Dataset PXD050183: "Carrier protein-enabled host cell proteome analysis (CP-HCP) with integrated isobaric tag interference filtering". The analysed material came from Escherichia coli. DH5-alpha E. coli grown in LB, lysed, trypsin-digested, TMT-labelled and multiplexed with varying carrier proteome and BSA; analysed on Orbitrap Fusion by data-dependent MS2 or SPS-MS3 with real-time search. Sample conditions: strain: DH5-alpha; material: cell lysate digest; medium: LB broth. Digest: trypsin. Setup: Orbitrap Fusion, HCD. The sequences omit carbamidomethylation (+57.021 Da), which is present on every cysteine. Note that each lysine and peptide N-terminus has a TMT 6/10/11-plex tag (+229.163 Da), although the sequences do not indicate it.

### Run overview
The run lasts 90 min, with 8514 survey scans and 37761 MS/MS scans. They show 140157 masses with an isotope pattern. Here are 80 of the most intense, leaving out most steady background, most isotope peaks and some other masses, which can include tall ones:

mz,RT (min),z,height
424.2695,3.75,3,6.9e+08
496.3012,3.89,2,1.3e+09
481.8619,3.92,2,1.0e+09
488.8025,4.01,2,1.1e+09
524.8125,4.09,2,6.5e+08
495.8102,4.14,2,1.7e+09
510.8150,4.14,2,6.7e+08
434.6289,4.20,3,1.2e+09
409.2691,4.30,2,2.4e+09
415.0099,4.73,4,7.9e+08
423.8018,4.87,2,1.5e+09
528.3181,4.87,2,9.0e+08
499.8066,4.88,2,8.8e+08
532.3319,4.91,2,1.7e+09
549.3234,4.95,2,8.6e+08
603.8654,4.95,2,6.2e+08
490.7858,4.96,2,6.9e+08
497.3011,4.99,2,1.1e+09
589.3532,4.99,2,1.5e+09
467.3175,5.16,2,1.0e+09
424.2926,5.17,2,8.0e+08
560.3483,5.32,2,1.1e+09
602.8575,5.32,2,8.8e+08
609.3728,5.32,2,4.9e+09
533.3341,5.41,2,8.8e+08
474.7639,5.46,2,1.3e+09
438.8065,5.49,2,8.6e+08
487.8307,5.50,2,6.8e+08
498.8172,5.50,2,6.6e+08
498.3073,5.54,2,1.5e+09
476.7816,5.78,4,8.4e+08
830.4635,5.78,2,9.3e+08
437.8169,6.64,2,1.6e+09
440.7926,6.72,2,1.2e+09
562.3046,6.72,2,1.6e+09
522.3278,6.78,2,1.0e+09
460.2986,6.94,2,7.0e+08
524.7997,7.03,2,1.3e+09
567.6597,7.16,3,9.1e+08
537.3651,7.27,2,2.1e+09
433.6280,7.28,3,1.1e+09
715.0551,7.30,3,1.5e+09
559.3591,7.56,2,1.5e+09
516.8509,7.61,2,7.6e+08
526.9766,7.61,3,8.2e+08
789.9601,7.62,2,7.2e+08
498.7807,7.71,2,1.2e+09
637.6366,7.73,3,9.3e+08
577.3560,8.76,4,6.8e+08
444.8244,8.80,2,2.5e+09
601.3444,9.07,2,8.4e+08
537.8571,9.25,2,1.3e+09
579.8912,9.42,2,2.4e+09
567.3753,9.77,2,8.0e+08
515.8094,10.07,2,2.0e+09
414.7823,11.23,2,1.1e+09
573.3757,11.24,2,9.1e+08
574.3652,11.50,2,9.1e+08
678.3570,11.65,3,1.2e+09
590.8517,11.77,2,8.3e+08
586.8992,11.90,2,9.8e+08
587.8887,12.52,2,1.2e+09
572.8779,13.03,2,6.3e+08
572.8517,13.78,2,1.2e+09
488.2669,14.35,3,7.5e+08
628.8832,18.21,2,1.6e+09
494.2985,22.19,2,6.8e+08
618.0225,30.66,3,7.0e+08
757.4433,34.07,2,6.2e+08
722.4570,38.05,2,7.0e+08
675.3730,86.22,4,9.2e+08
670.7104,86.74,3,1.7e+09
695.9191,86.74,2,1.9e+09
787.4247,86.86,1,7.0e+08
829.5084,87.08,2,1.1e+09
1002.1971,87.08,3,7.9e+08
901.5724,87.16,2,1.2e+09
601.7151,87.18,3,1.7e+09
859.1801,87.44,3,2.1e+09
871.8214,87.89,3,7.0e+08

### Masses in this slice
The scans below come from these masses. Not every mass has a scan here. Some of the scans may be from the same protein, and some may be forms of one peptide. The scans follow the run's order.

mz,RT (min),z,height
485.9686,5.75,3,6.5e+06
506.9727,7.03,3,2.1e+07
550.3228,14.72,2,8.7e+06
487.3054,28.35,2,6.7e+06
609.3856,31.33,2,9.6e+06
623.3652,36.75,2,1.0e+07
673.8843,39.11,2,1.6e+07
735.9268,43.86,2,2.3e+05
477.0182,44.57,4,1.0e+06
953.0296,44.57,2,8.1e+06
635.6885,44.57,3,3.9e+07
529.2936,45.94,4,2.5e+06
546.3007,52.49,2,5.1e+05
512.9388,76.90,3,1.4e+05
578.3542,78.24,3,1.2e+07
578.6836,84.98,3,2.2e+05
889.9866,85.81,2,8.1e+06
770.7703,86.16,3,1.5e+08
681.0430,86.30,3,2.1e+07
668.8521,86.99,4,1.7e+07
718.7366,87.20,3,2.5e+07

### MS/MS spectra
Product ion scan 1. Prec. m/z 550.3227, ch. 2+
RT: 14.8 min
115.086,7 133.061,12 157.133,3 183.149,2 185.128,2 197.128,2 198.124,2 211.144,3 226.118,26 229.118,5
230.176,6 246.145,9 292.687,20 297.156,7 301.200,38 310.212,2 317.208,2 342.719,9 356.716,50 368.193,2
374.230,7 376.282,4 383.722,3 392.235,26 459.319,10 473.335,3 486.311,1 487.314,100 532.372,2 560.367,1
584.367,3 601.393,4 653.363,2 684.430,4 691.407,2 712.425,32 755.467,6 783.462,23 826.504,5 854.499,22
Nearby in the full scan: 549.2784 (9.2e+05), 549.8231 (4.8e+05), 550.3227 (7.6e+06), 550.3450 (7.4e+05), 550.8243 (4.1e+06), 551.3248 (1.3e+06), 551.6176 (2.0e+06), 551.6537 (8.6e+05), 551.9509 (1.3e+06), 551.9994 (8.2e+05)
Peak labels:
133.061  y1 +N
246.145  y2 +L
317.208  b1 +S
374.230  b2 +G
487.314  b3 +L
584.367  b4 +P
712.425  b5 +Q
783.462  b6 +A
854.499  b7 +A
229.118  y2-NH3
459.319  a3
684.430  a5
755.467  a6
826.504  a7
157.133  int AL-CO
183.149  int LP-CO
185.128  int AL
198.124  int PQ-CO
211.144  int LP
226.118  int PQ
297.156  int PQA
368.193  int PQAA
Top hit: SGLPQAALN
Confidence: 99%

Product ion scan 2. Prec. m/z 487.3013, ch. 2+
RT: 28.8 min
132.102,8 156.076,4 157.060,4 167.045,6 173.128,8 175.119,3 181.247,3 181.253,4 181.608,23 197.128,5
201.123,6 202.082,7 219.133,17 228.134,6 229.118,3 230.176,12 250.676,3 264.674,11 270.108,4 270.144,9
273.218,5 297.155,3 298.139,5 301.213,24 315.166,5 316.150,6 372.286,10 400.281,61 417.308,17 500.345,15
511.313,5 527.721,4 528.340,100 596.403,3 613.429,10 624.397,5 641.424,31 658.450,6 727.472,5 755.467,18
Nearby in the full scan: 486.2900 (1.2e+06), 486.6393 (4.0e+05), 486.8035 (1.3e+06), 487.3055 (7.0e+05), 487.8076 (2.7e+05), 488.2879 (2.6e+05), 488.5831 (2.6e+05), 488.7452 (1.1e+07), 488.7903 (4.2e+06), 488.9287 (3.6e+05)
Peak labels:
132.102  y1 +L
219.133  y2 +S
301.213  b1 +A
400.281  b2 +V
528.340  b3 +Q
641.424  b4 +L
755.467  b5 +N
201.123  y2-H2O
315.166  y3-H2O
316.150  y3-NH3
511.313  b3-NH3
624.397  b4-NH3
273.218  a1
372.286  a2
500.345  a3
613.429  a4
727.472  a5
202.082  int NS
Top hit: AVQLNSL
Confidence: 99%

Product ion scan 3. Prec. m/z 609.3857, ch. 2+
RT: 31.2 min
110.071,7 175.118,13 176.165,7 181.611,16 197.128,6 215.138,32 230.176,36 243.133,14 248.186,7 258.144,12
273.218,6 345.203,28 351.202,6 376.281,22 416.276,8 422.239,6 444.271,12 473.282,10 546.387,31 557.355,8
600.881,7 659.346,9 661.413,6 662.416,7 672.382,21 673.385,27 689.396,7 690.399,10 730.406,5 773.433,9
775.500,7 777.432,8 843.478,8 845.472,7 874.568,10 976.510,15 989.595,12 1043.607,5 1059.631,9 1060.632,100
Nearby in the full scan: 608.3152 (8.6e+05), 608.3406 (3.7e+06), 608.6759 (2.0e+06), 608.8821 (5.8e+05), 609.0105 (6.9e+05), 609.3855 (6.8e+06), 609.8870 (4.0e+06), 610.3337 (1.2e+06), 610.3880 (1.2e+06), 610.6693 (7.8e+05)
Peak labels:
376.281  y1 +K
546.387  y3 +GL
661.413  y4 +D
345.203  b1 +D
444.271  b2 +V
557.355  b3 +L
672.382  b4 +D
416.276  a2
Top hit: DVLDGLK
Confidence: 98%

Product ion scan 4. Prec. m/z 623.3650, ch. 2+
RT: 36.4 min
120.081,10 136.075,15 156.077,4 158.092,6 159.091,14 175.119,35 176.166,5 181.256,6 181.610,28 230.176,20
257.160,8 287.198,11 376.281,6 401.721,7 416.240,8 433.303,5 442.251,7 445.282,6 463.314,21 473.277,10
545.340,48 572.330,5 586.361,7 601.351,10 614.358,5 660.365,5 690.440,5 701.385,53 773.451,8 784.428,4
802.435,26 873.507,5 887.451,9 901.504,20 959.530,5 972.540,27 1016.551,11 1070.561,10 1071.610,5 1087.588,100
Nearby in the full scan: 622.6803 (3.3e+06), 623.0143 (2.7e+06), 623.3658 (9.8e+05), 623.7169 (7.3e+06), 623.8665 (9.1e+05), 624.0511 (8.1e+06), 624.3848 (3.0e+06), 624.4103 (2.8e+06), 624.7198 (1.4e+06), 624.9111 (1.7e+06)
Peak labels:
175.119  y1 +R
545.340  y5
660.365  y6 +D
773.451  y7 +L
959.530  y8 +W
473.277  b2 +GW
586.361  b3 +L
701.385  b4 +D
802.435  b5 +T
901.504  b6 +V
972.540  b7 +A
1071.610  b8 +V
158.092  y1-NH3
257.160  y2-NH3
784.428  b5-H2O
445.282  a2
873.507  a6
614.358  parent-H2O++
159.091  immonium W
Top hit: GWLDTVAVR
Confidence: 99%

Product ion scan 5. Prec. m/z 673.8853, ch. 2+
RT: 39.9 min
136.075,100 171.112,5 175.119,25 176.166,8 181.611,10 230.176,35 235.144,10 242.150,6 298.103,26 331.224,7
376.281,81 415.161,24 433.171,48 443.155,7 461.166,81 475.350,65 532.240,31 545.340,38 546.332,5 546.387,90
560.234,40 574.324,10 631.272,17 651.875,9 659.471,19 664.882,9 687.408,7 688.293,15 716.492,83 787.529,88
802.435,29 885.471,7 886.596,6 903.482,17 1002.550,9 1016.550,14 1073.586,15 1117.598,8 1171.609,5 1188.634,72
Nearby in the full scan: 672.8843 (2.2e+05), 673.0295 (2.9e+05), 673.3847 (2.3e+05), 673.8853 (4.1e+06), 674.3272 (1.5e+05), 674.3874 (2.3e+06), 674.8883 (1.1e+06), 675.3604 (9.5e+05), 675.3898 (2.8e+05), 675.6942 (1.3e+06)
Against scan 4, the neutral mass is about 101.04 Da heavier. Recurring here: that scan's y1 and y5. Shifted by that mass: scan 4's b2 to 574.324 (b3 here), b3 to 687.408 (b4 here), b4 to 802.435 (b5 here), b5 to 903.482 (b6 here), b6 to 1002.550 (b7 here).
Peak labels:
175.119  y1 +R
545.340  y5
1016.550  y9
331.224  b1 +T
574.324  b3 +GW
687.408  b4 +L
802.435  b5 +D
903.482  b6 +T
1002.550  b7 +V
1073.586  b8 +A
885.471  b6-H2O
546.332  a3
664.882  parent-H2O++
Top hit: TGWLDTVAVR
Confidence: 99%

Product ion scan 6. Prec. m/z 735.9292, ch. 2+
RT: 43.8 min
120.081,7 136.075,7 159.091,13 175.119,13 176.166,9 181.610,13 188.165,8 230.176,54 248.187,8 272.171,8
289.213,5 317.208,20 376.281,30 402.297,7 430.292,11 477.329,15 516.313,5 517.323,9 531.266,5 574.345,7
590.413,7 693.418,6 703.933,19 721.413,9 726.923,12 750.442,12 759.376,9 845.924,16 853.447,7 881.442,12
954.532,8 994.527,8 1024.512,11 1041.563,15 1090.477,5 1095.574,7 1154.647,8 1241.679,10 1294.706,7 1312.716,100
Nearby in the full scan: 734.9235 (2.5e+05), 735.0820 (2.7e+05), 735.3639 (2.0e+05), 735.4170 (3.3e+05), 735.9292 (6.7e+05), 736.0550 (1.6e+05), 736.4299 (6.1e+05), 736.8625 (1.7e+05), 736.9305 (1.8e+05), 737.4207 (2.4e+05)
Peak labels:
376.281  y1 +K
477.329  y2 +T
590.413  y3 +L
750.442  y4 +C
954.532  y6 +GF
1041.563  y7 +S
1154.647  y8 +L
317.208  b1 +S
430.292  b2 +L
517.323  b3 +S
574.345  b4 +G
721.413  b5 +F
881.442  b6 +C
994.527  b7 +L
1095.574  b8 +T
289.213  a1
402.297  a2
693.418  a5
853.447  a6
726.923  parent-H2O++
120.081  immonium F
Top hit: SLSGFCLTK
Confidence: 99%

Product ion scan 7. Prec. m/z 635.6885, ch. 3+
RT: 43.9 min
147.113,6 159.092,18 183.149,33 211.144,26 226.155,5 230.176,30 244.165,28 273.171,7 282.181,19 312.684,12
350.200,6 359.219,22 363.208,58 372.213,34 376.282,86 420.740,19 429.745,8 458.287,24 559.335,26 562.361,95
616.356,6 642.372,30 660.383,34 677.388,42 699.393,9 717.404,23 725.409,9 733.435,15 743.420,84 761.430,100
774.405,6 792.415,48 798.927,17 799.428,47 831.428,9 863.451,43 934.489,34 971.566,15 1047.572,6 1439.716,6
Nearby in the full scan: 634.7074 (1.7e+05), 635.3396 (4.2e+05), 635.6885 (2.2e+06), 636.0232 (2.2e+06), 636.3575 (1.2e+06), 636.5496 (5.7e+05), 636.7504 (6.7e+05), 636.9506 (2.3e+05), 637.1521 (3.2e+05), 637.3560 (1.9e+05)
Peak labels:
376.282  y1 +K
562.361  y2 +W
677.388  y3 +D
792.415  y4 +D
863.451  y5 +A
934.489  y6 +A
1047.572  y7 +L
359.219  b1 +E
458.287  b2 +V
559.335  b3 +T
660.383  b4 +T
761.430  b5 +T
971.566  b7 +PL
273.171  y2-NH3++
774.405  y4-H2O
642.372  b4-H2O
743.420  b5-H2O
733.435  a5
183.149  int PL-CO
211.144  int PL
282.181  int PLA
159.092  immonium W
Top hit: EVTTTPLAADDWK
Confidence: 99%

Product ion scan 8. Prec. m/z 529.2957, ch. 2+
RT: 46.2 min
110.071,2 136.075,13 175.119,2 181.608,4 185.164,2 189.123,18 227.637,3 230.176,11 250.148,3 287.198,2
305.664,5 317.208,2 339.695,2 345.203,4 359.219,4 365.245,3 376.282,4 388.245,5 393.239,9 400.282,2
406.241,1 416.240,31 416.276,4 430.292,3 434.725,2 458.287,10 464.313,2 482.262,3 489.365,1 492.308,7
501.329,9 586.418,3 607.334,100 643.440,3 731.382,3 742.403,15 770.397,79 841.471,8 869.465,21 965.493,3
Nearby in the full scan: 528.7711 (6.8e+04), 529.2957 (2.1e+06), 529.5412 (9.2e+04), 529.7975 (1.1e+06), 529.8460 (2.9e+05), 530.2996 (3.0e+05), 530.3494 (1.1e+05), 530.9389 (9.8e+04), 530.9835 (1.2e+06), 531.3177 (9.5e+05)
Peak labels:
189.123  y2 +LG
393.239  b1 +Y
492.308  b2 +V
607.334  b3 +D
770.397  b4 +Y
869.465  b5 +V
365.245  a1
464.313  a2
742.403  a4
841.471  a5
136.075  immonium Y
Top hit: YVDYVLG
Confidence: 90%

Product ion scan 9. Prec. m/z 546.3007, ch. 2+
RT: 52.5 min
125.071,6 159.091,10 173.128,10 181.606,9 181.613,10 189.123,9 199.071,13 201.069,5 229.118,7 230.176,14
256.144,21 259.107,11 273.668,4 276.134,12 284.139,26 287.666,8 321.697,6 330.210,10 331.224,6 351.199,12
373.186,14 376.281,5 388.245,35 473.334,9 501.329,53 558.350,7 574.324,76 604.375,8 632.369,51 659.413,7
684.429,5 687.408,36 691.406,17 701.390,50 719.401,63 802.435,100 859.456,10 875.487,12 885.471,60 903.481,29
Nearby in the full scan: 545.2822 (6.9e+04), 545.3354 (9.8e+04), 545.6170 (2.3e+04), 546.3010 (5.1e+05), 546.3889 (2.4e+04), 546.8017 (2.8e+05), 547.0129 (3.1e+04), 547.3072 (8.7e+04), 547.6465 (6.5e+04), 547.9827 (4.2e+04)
Relative to scan 5, the neutral mass is about 255.17 Da lighter. Recurring here: that scan's b1, b3, b4, b5 and b6.
Peak labels:
189.123  y2 +VA
331.224  b1 +T
388.245  b2 +G
574.324  b3 +W
687.408  b4 +L
802.435  b5 +D
903.481  b6 +T
885.471  b6-H2O
659.413  a4
875.487  a6
229.118  int LD
159.091  immonium W
Top hit: TGWLDTVA
Confidence: 99%

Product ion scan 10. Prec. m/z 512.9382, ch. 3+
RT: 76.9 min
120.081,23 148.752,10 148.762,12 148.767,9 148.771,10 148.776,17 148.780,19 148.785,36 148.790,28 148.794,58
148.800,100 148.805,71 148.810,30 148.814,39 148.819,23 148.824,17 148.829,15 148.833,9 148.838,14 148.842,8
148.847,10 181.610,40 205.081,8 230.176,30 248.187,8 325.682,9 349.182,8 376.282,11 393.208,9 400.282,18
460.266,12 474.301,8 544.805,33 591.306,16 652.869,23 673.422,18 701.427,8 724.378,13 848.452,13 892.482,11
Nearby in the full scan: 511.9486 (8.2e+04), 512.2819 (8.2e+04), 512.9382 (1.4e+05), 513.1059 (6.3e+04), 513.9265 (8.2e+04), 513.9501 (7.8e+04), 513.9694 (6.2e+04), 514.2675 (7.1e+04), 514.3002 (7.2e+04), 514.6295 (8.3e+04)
Peak labels:
205.081  y2 +DA
460.266  b2 +ET
591.306  b3 +M
544.805  b7++
724.378  b10++ +PFD
120.081  immonium F
Top hit: ETMILRDPFDA
Confidence: 60%
Alternative assignments: something unlisted (40%)

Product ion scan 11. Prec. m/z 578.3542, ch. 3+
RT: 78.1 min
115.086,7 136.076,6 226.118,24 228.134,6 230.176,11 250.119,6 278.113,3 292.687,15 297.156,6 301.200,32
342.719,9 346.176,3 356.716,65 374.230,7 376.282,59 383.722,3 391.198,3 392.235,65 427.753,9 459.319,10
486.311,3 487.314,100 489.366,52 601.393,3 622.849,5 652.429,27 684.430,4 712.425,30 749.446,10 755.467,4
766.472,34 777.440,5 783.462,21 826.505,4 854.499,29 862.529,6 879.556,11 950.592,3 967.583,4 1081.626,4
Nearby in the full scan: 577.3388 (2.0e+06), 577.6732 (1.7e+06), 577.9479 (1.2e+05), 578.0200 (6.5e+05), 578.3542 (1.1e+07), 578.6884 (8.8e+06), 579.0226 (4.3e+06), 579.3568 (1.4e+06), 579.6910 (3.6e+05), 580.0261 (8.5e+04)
Relative to scan 1, the neutral mass is about 633.41 Da heavier. Recurring here: that scan's b2, b3, b5, b6 and b7. Moved by the same mass: scan 1's y1 to 766.472 (y4 here), y2 to 879.556 (y5 here).
Peak labels:
376.282  y1 +K
489.366  y2 +I
652.429  y3 +Y
766.472  y4 +N
879.556  y5 +L
950.592  y6 +A
374.230  b2 +SG
487.314  b3 +L
712.425  b5 +PQ
783.462  b6 +A
854.499  b7 +A
967.583  b8 +L
1081.626  b9 +N
749.446  y4-NH3
862.529  y5-NH3
459.319  a3
684.430  a5
755.467  a6
826.505  a7
226.118  int PQ
228.134  int LN
250.119  int NY-CO
278.113  int NY
297.156  int PQA
391.198  int LNY
136.076  immonium Y
Top hit: SGLPQAALNYIK
Confidence: 99%

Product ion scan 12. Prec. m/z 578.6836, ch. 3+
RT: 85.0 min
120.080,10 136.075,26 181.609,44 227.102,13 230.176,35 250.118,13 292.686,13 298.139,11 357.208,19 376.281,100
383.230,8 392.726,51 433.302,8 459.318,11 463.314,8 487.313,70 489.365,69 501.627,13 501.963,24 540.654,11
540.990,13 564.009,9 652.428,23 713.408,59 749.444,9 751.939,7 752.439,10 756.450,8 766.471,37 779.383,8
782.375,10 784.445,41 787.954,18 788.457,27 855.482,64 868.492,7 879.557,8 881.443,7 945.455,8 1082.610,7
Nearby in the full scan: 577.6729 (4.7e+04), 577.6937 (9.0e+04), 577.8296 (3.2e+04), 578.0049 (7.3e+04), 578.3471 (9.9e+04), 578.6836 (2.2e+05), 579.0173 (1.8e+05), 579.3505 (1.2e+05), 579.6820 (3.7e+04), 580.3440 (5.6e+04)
Compared with scan 11, this peptide measures about 0.99 Da heavier. The peaks in common include that scan's b3, y1, y2, y3, y4 and y5. Shifted by that mass: that scan's b5 to 713.408, b6 to 784.445, b7 to 855.482, b9 to 1082.610.
Peak labels:
376.281  y1 +K
489.365  y2 +I
652.428  y3 +Y
766.471  y4 +N
879.557  y5 +L
487.313  b3 +SGL
713.408  b5 +PQ(+0.98)
784.445  b6 +A
855.482  b7 +A
1082.610  b9 +LN
749.444  y4-NH3
459.318  a3
756.450  a6
227.102  int PQ(+0.98)
298.139  int PQ(+0.98)A
136.075  immonium Y
Top hit: SGLPQ(+0.98)AALNYIK
Confidence: 99%

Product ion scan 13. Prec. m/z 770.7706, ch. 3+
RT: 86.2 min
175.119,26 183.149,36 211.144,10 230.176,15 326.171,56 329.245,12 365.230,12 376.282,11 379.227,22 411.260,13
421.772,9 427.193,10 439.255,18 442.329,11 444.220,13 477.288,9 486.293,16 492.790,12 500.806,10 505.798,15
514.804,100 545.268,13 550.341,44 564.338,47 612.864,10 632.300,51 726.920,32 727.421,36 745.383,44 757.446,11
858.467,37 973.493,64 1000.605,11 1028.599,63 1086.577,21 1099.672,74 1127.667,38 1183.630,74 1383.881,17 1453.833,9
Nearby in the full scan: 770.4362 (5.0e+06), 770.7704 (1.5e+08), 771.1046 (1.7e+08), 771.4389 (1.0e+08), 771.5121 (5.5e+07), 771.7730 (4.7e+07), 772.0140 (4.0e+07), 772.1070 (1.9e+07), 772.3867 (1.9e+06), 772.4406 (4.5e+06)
Peak labels:
175.119  y1 +R
444.220  y4 +GPD
545.268  y5 +T
632.300  y6 +S
745.383  y7 +I
858.467  y8 +I
973.493  y9 +D
1086.577  y10 +I
1183.630  y11 +P
757.446  b4
379.227  b4++
486.293  b6++ +LT
1028.599  b7 +G
514.804  b7++
1127.667  b8 +V
564.338  b8++
612.864  b9++ +P
726.920  b11++ +ID
427.193  y4-NH3
477.288  b6-H2O++
505.798  b7-H2O++
1000.605  a7
1099.672  a8
183.149  int PI-CO
211.144  int PI
326.171  int PID
439.255  int PIDI
727.421  b11++ iso1
Top hit: RIEELTGVPIDIISTGPDR
Confidence: 99%

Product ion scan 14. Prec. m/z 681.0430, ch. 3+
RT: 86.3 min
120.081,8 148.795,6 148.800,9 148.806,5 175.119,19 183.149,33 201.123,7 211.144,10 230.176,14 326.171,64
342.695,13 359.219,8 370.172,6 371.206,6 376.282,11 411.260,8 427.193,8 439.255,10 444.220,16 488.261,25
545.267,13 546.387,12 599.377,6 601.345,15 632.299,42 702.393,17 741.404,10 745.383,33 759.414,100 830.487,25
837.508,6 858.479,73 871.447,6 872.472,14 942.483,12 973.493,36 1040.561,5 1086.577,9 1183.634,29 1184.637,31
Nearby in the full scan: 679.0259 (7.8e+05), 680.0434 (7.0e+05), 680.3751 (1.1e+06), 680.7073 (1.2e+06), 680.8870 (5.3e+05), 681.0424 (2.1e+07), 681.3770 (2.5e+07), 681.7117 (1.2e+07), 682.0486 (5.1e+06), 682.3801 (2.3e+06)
Relative to scan 13, this peptide measures about 269.18 Da lighter. Recurring here: scan 13's y1, y4, y5, y6, y7, y9 and y10. Moved by the same mass: that scan's b4 to 488.261 (b2 here), b7 to 759.414 (b5 here), b8 to 858.479 (b6 here).
Peak labels:
175.119  y1 +R
444.220  y4 +GPD
545.267  y5 +T
632.299  y6 +S
745.383  y7 +I
973.493  y9 +DI
1086.577  y10 +I
359.219  b1 +E
488.261  b2 +E
601.345  b3 +L
702.393  b4 +T
759.414  b5 +G
858.479  b6 +V
1183.634  b9 +PID
370.172  y3-NH3
427.193  y4-NH3
741.404  b5-H2O
830.487  a6
183.149  int PI-CO
201.123  int IS
211.144  int PI
326.171  int PID
439.255  int PIDI
1184.637  b9 iso1
Top hit: EELTGVPIDIISTGPDR
Confidence: 99%

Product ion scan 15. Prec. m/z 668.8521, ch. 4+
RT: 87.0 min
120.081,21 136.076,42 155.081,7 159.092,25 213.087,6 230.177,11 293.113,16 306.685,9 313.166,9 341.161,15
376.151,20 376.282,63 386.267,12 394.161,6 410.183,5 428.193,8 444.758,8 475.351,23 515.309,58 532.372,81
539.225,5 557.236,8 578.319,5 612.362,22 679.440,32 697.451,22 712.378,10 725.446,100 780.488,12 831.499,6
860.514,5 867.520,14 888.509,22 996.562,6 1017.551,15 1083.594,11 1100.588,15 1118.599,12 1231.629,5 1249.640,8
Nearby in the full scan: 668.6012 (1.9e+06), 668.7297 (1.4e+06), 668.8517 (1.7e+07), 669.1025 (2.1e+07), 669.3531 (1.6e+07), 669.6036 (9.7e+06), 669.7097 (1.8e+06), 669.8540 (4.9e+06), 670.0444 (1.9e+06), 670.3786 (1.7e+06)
Peak labels:
376.282  y1 +K
475.351  y2 +V
532.372  y3 +G
679.440  y4 +F
780.488  y5 +T
867.520  y6 +S
996.562  y7 +E
1083.594  y8 +S
712.378  y11++ +PGW
386.267  b2 +GV
515.309  b3 +E
612.362  b4 +P
725.446  b5 +I
888.509  b6 +Y
1017.551  b7 +E
1118.599  b8 +T
1249.640  b9 +M
1100.588  b8-H2O
1231.629  b9-H2O
697.451  a5
860.514  a6
155.081  int PG
293.113  int YE
341.161  int PGW
376.151  int YET-H2O
394.161  int YET
428.193  int PGWS
557.236  int PGWSE
120.081  immonium F
136.076  immonium Y
159.092  immonium W
Top hit: GVEPIYETMPGWSESTFGVK
Confidence: 99%

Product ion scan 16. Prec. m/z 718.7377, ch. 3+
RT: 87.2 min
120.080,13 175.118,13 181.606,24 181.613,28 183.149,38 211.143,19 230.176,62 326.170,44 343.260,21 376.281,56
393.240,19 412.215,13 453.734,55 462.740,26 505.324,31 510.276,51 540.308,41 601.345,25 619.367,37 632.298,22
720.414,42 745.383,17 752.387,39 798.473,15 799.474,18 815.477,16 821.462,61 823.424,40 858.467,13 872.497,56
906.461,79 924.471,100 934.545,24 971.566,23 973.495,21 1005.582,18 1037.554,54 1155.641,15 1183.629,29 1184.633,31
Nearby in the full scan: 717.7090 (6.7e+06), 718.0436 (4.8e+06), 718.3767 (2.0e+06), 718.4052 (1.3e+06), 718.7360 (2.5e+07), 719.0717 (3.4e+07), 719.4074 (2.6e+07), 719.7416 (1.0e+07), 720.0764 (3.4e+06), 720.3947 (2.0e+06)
Against scan 14, this peptide measures about 113.08 Da heavier. Shared peaks include scan 14's y1, y6, y7 and y9. Moved by the same mass: scan 14's b2 to 601.345 (b3 here), b4 to 815.477 (b5 here), b5 to 872.497 (b6 here), b6 to 971.566 (b7 here).
Peak labels:
175.118  y1 +R
632.298  y6
745.383  y7 +I
858.467  y8 +I
973.495  y9 +D
1183.629  y11 +PI
906.461  y17++
343.260  b1 +I
601.345  b3 +EE
815.477  b5 +LT
872.497  b6 +G
971.566  b7 +V
326.170  int PID
1184.633  y11 iso1
Top hit: IEELTGVPIDIISTGPDR
Confidence: 99%

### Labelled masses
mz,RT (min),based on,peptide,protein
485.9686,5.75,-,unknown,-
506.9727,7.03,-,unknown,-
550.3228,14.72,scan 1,SGLPQAALN,purA
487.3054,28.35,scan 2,AVQLNSL,purA
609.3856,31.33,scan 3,DVLDGLK,purA (or a close relative)
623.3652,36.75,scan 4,GWLDTVAVR,purA
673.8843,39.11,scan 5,TGWLDTVAVR,purA
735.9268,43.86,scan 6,SLSGFCLTK,purA
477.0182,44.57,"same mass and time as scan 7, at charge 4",EVTTTPLAADDWK,purA
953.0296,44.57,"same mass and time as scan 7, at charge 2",EVTTTPLAADDWK,purA
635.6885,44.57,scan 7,EVTTTPLAADDWK,purA
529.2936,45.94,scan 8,YVDYVLG,purA
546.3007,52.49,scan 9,TGWLDTVA,purA
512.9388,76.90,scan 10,ETMILRDPFDA (uncertain),"purA, if the peptide is right"
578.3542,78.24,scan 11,SGLPQAALNYIK,purA
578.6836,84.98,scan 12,SGLPQ(+0.98)AALNYIK,purA
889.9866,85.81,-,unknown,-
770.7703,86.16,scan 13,RIEELTGVPIDIISTGPDR,purA
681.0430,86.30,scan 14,EELTGVPIDIISTGPDR,purA
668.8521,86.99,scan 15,GVEPIYETMPGWSESTFGVK,purA
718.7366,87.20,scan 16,IEELTGVPIDIISTGPDR,purA

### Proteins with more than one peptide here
- Scans 1, 2, 3, 4, 5, 6, 7, 8, 9, 11, 12, 13, 14, 15 and 16: 14 peptides of Adenylosuccinate synthetase (purA, P0A7D6). These scans cover residues 259-265, 308-317, 319-332, 334-340, 355-387 and 390-420 of its 432 residues. 1 of the peptides could also come from a close relative. Scan 10 may belong here too.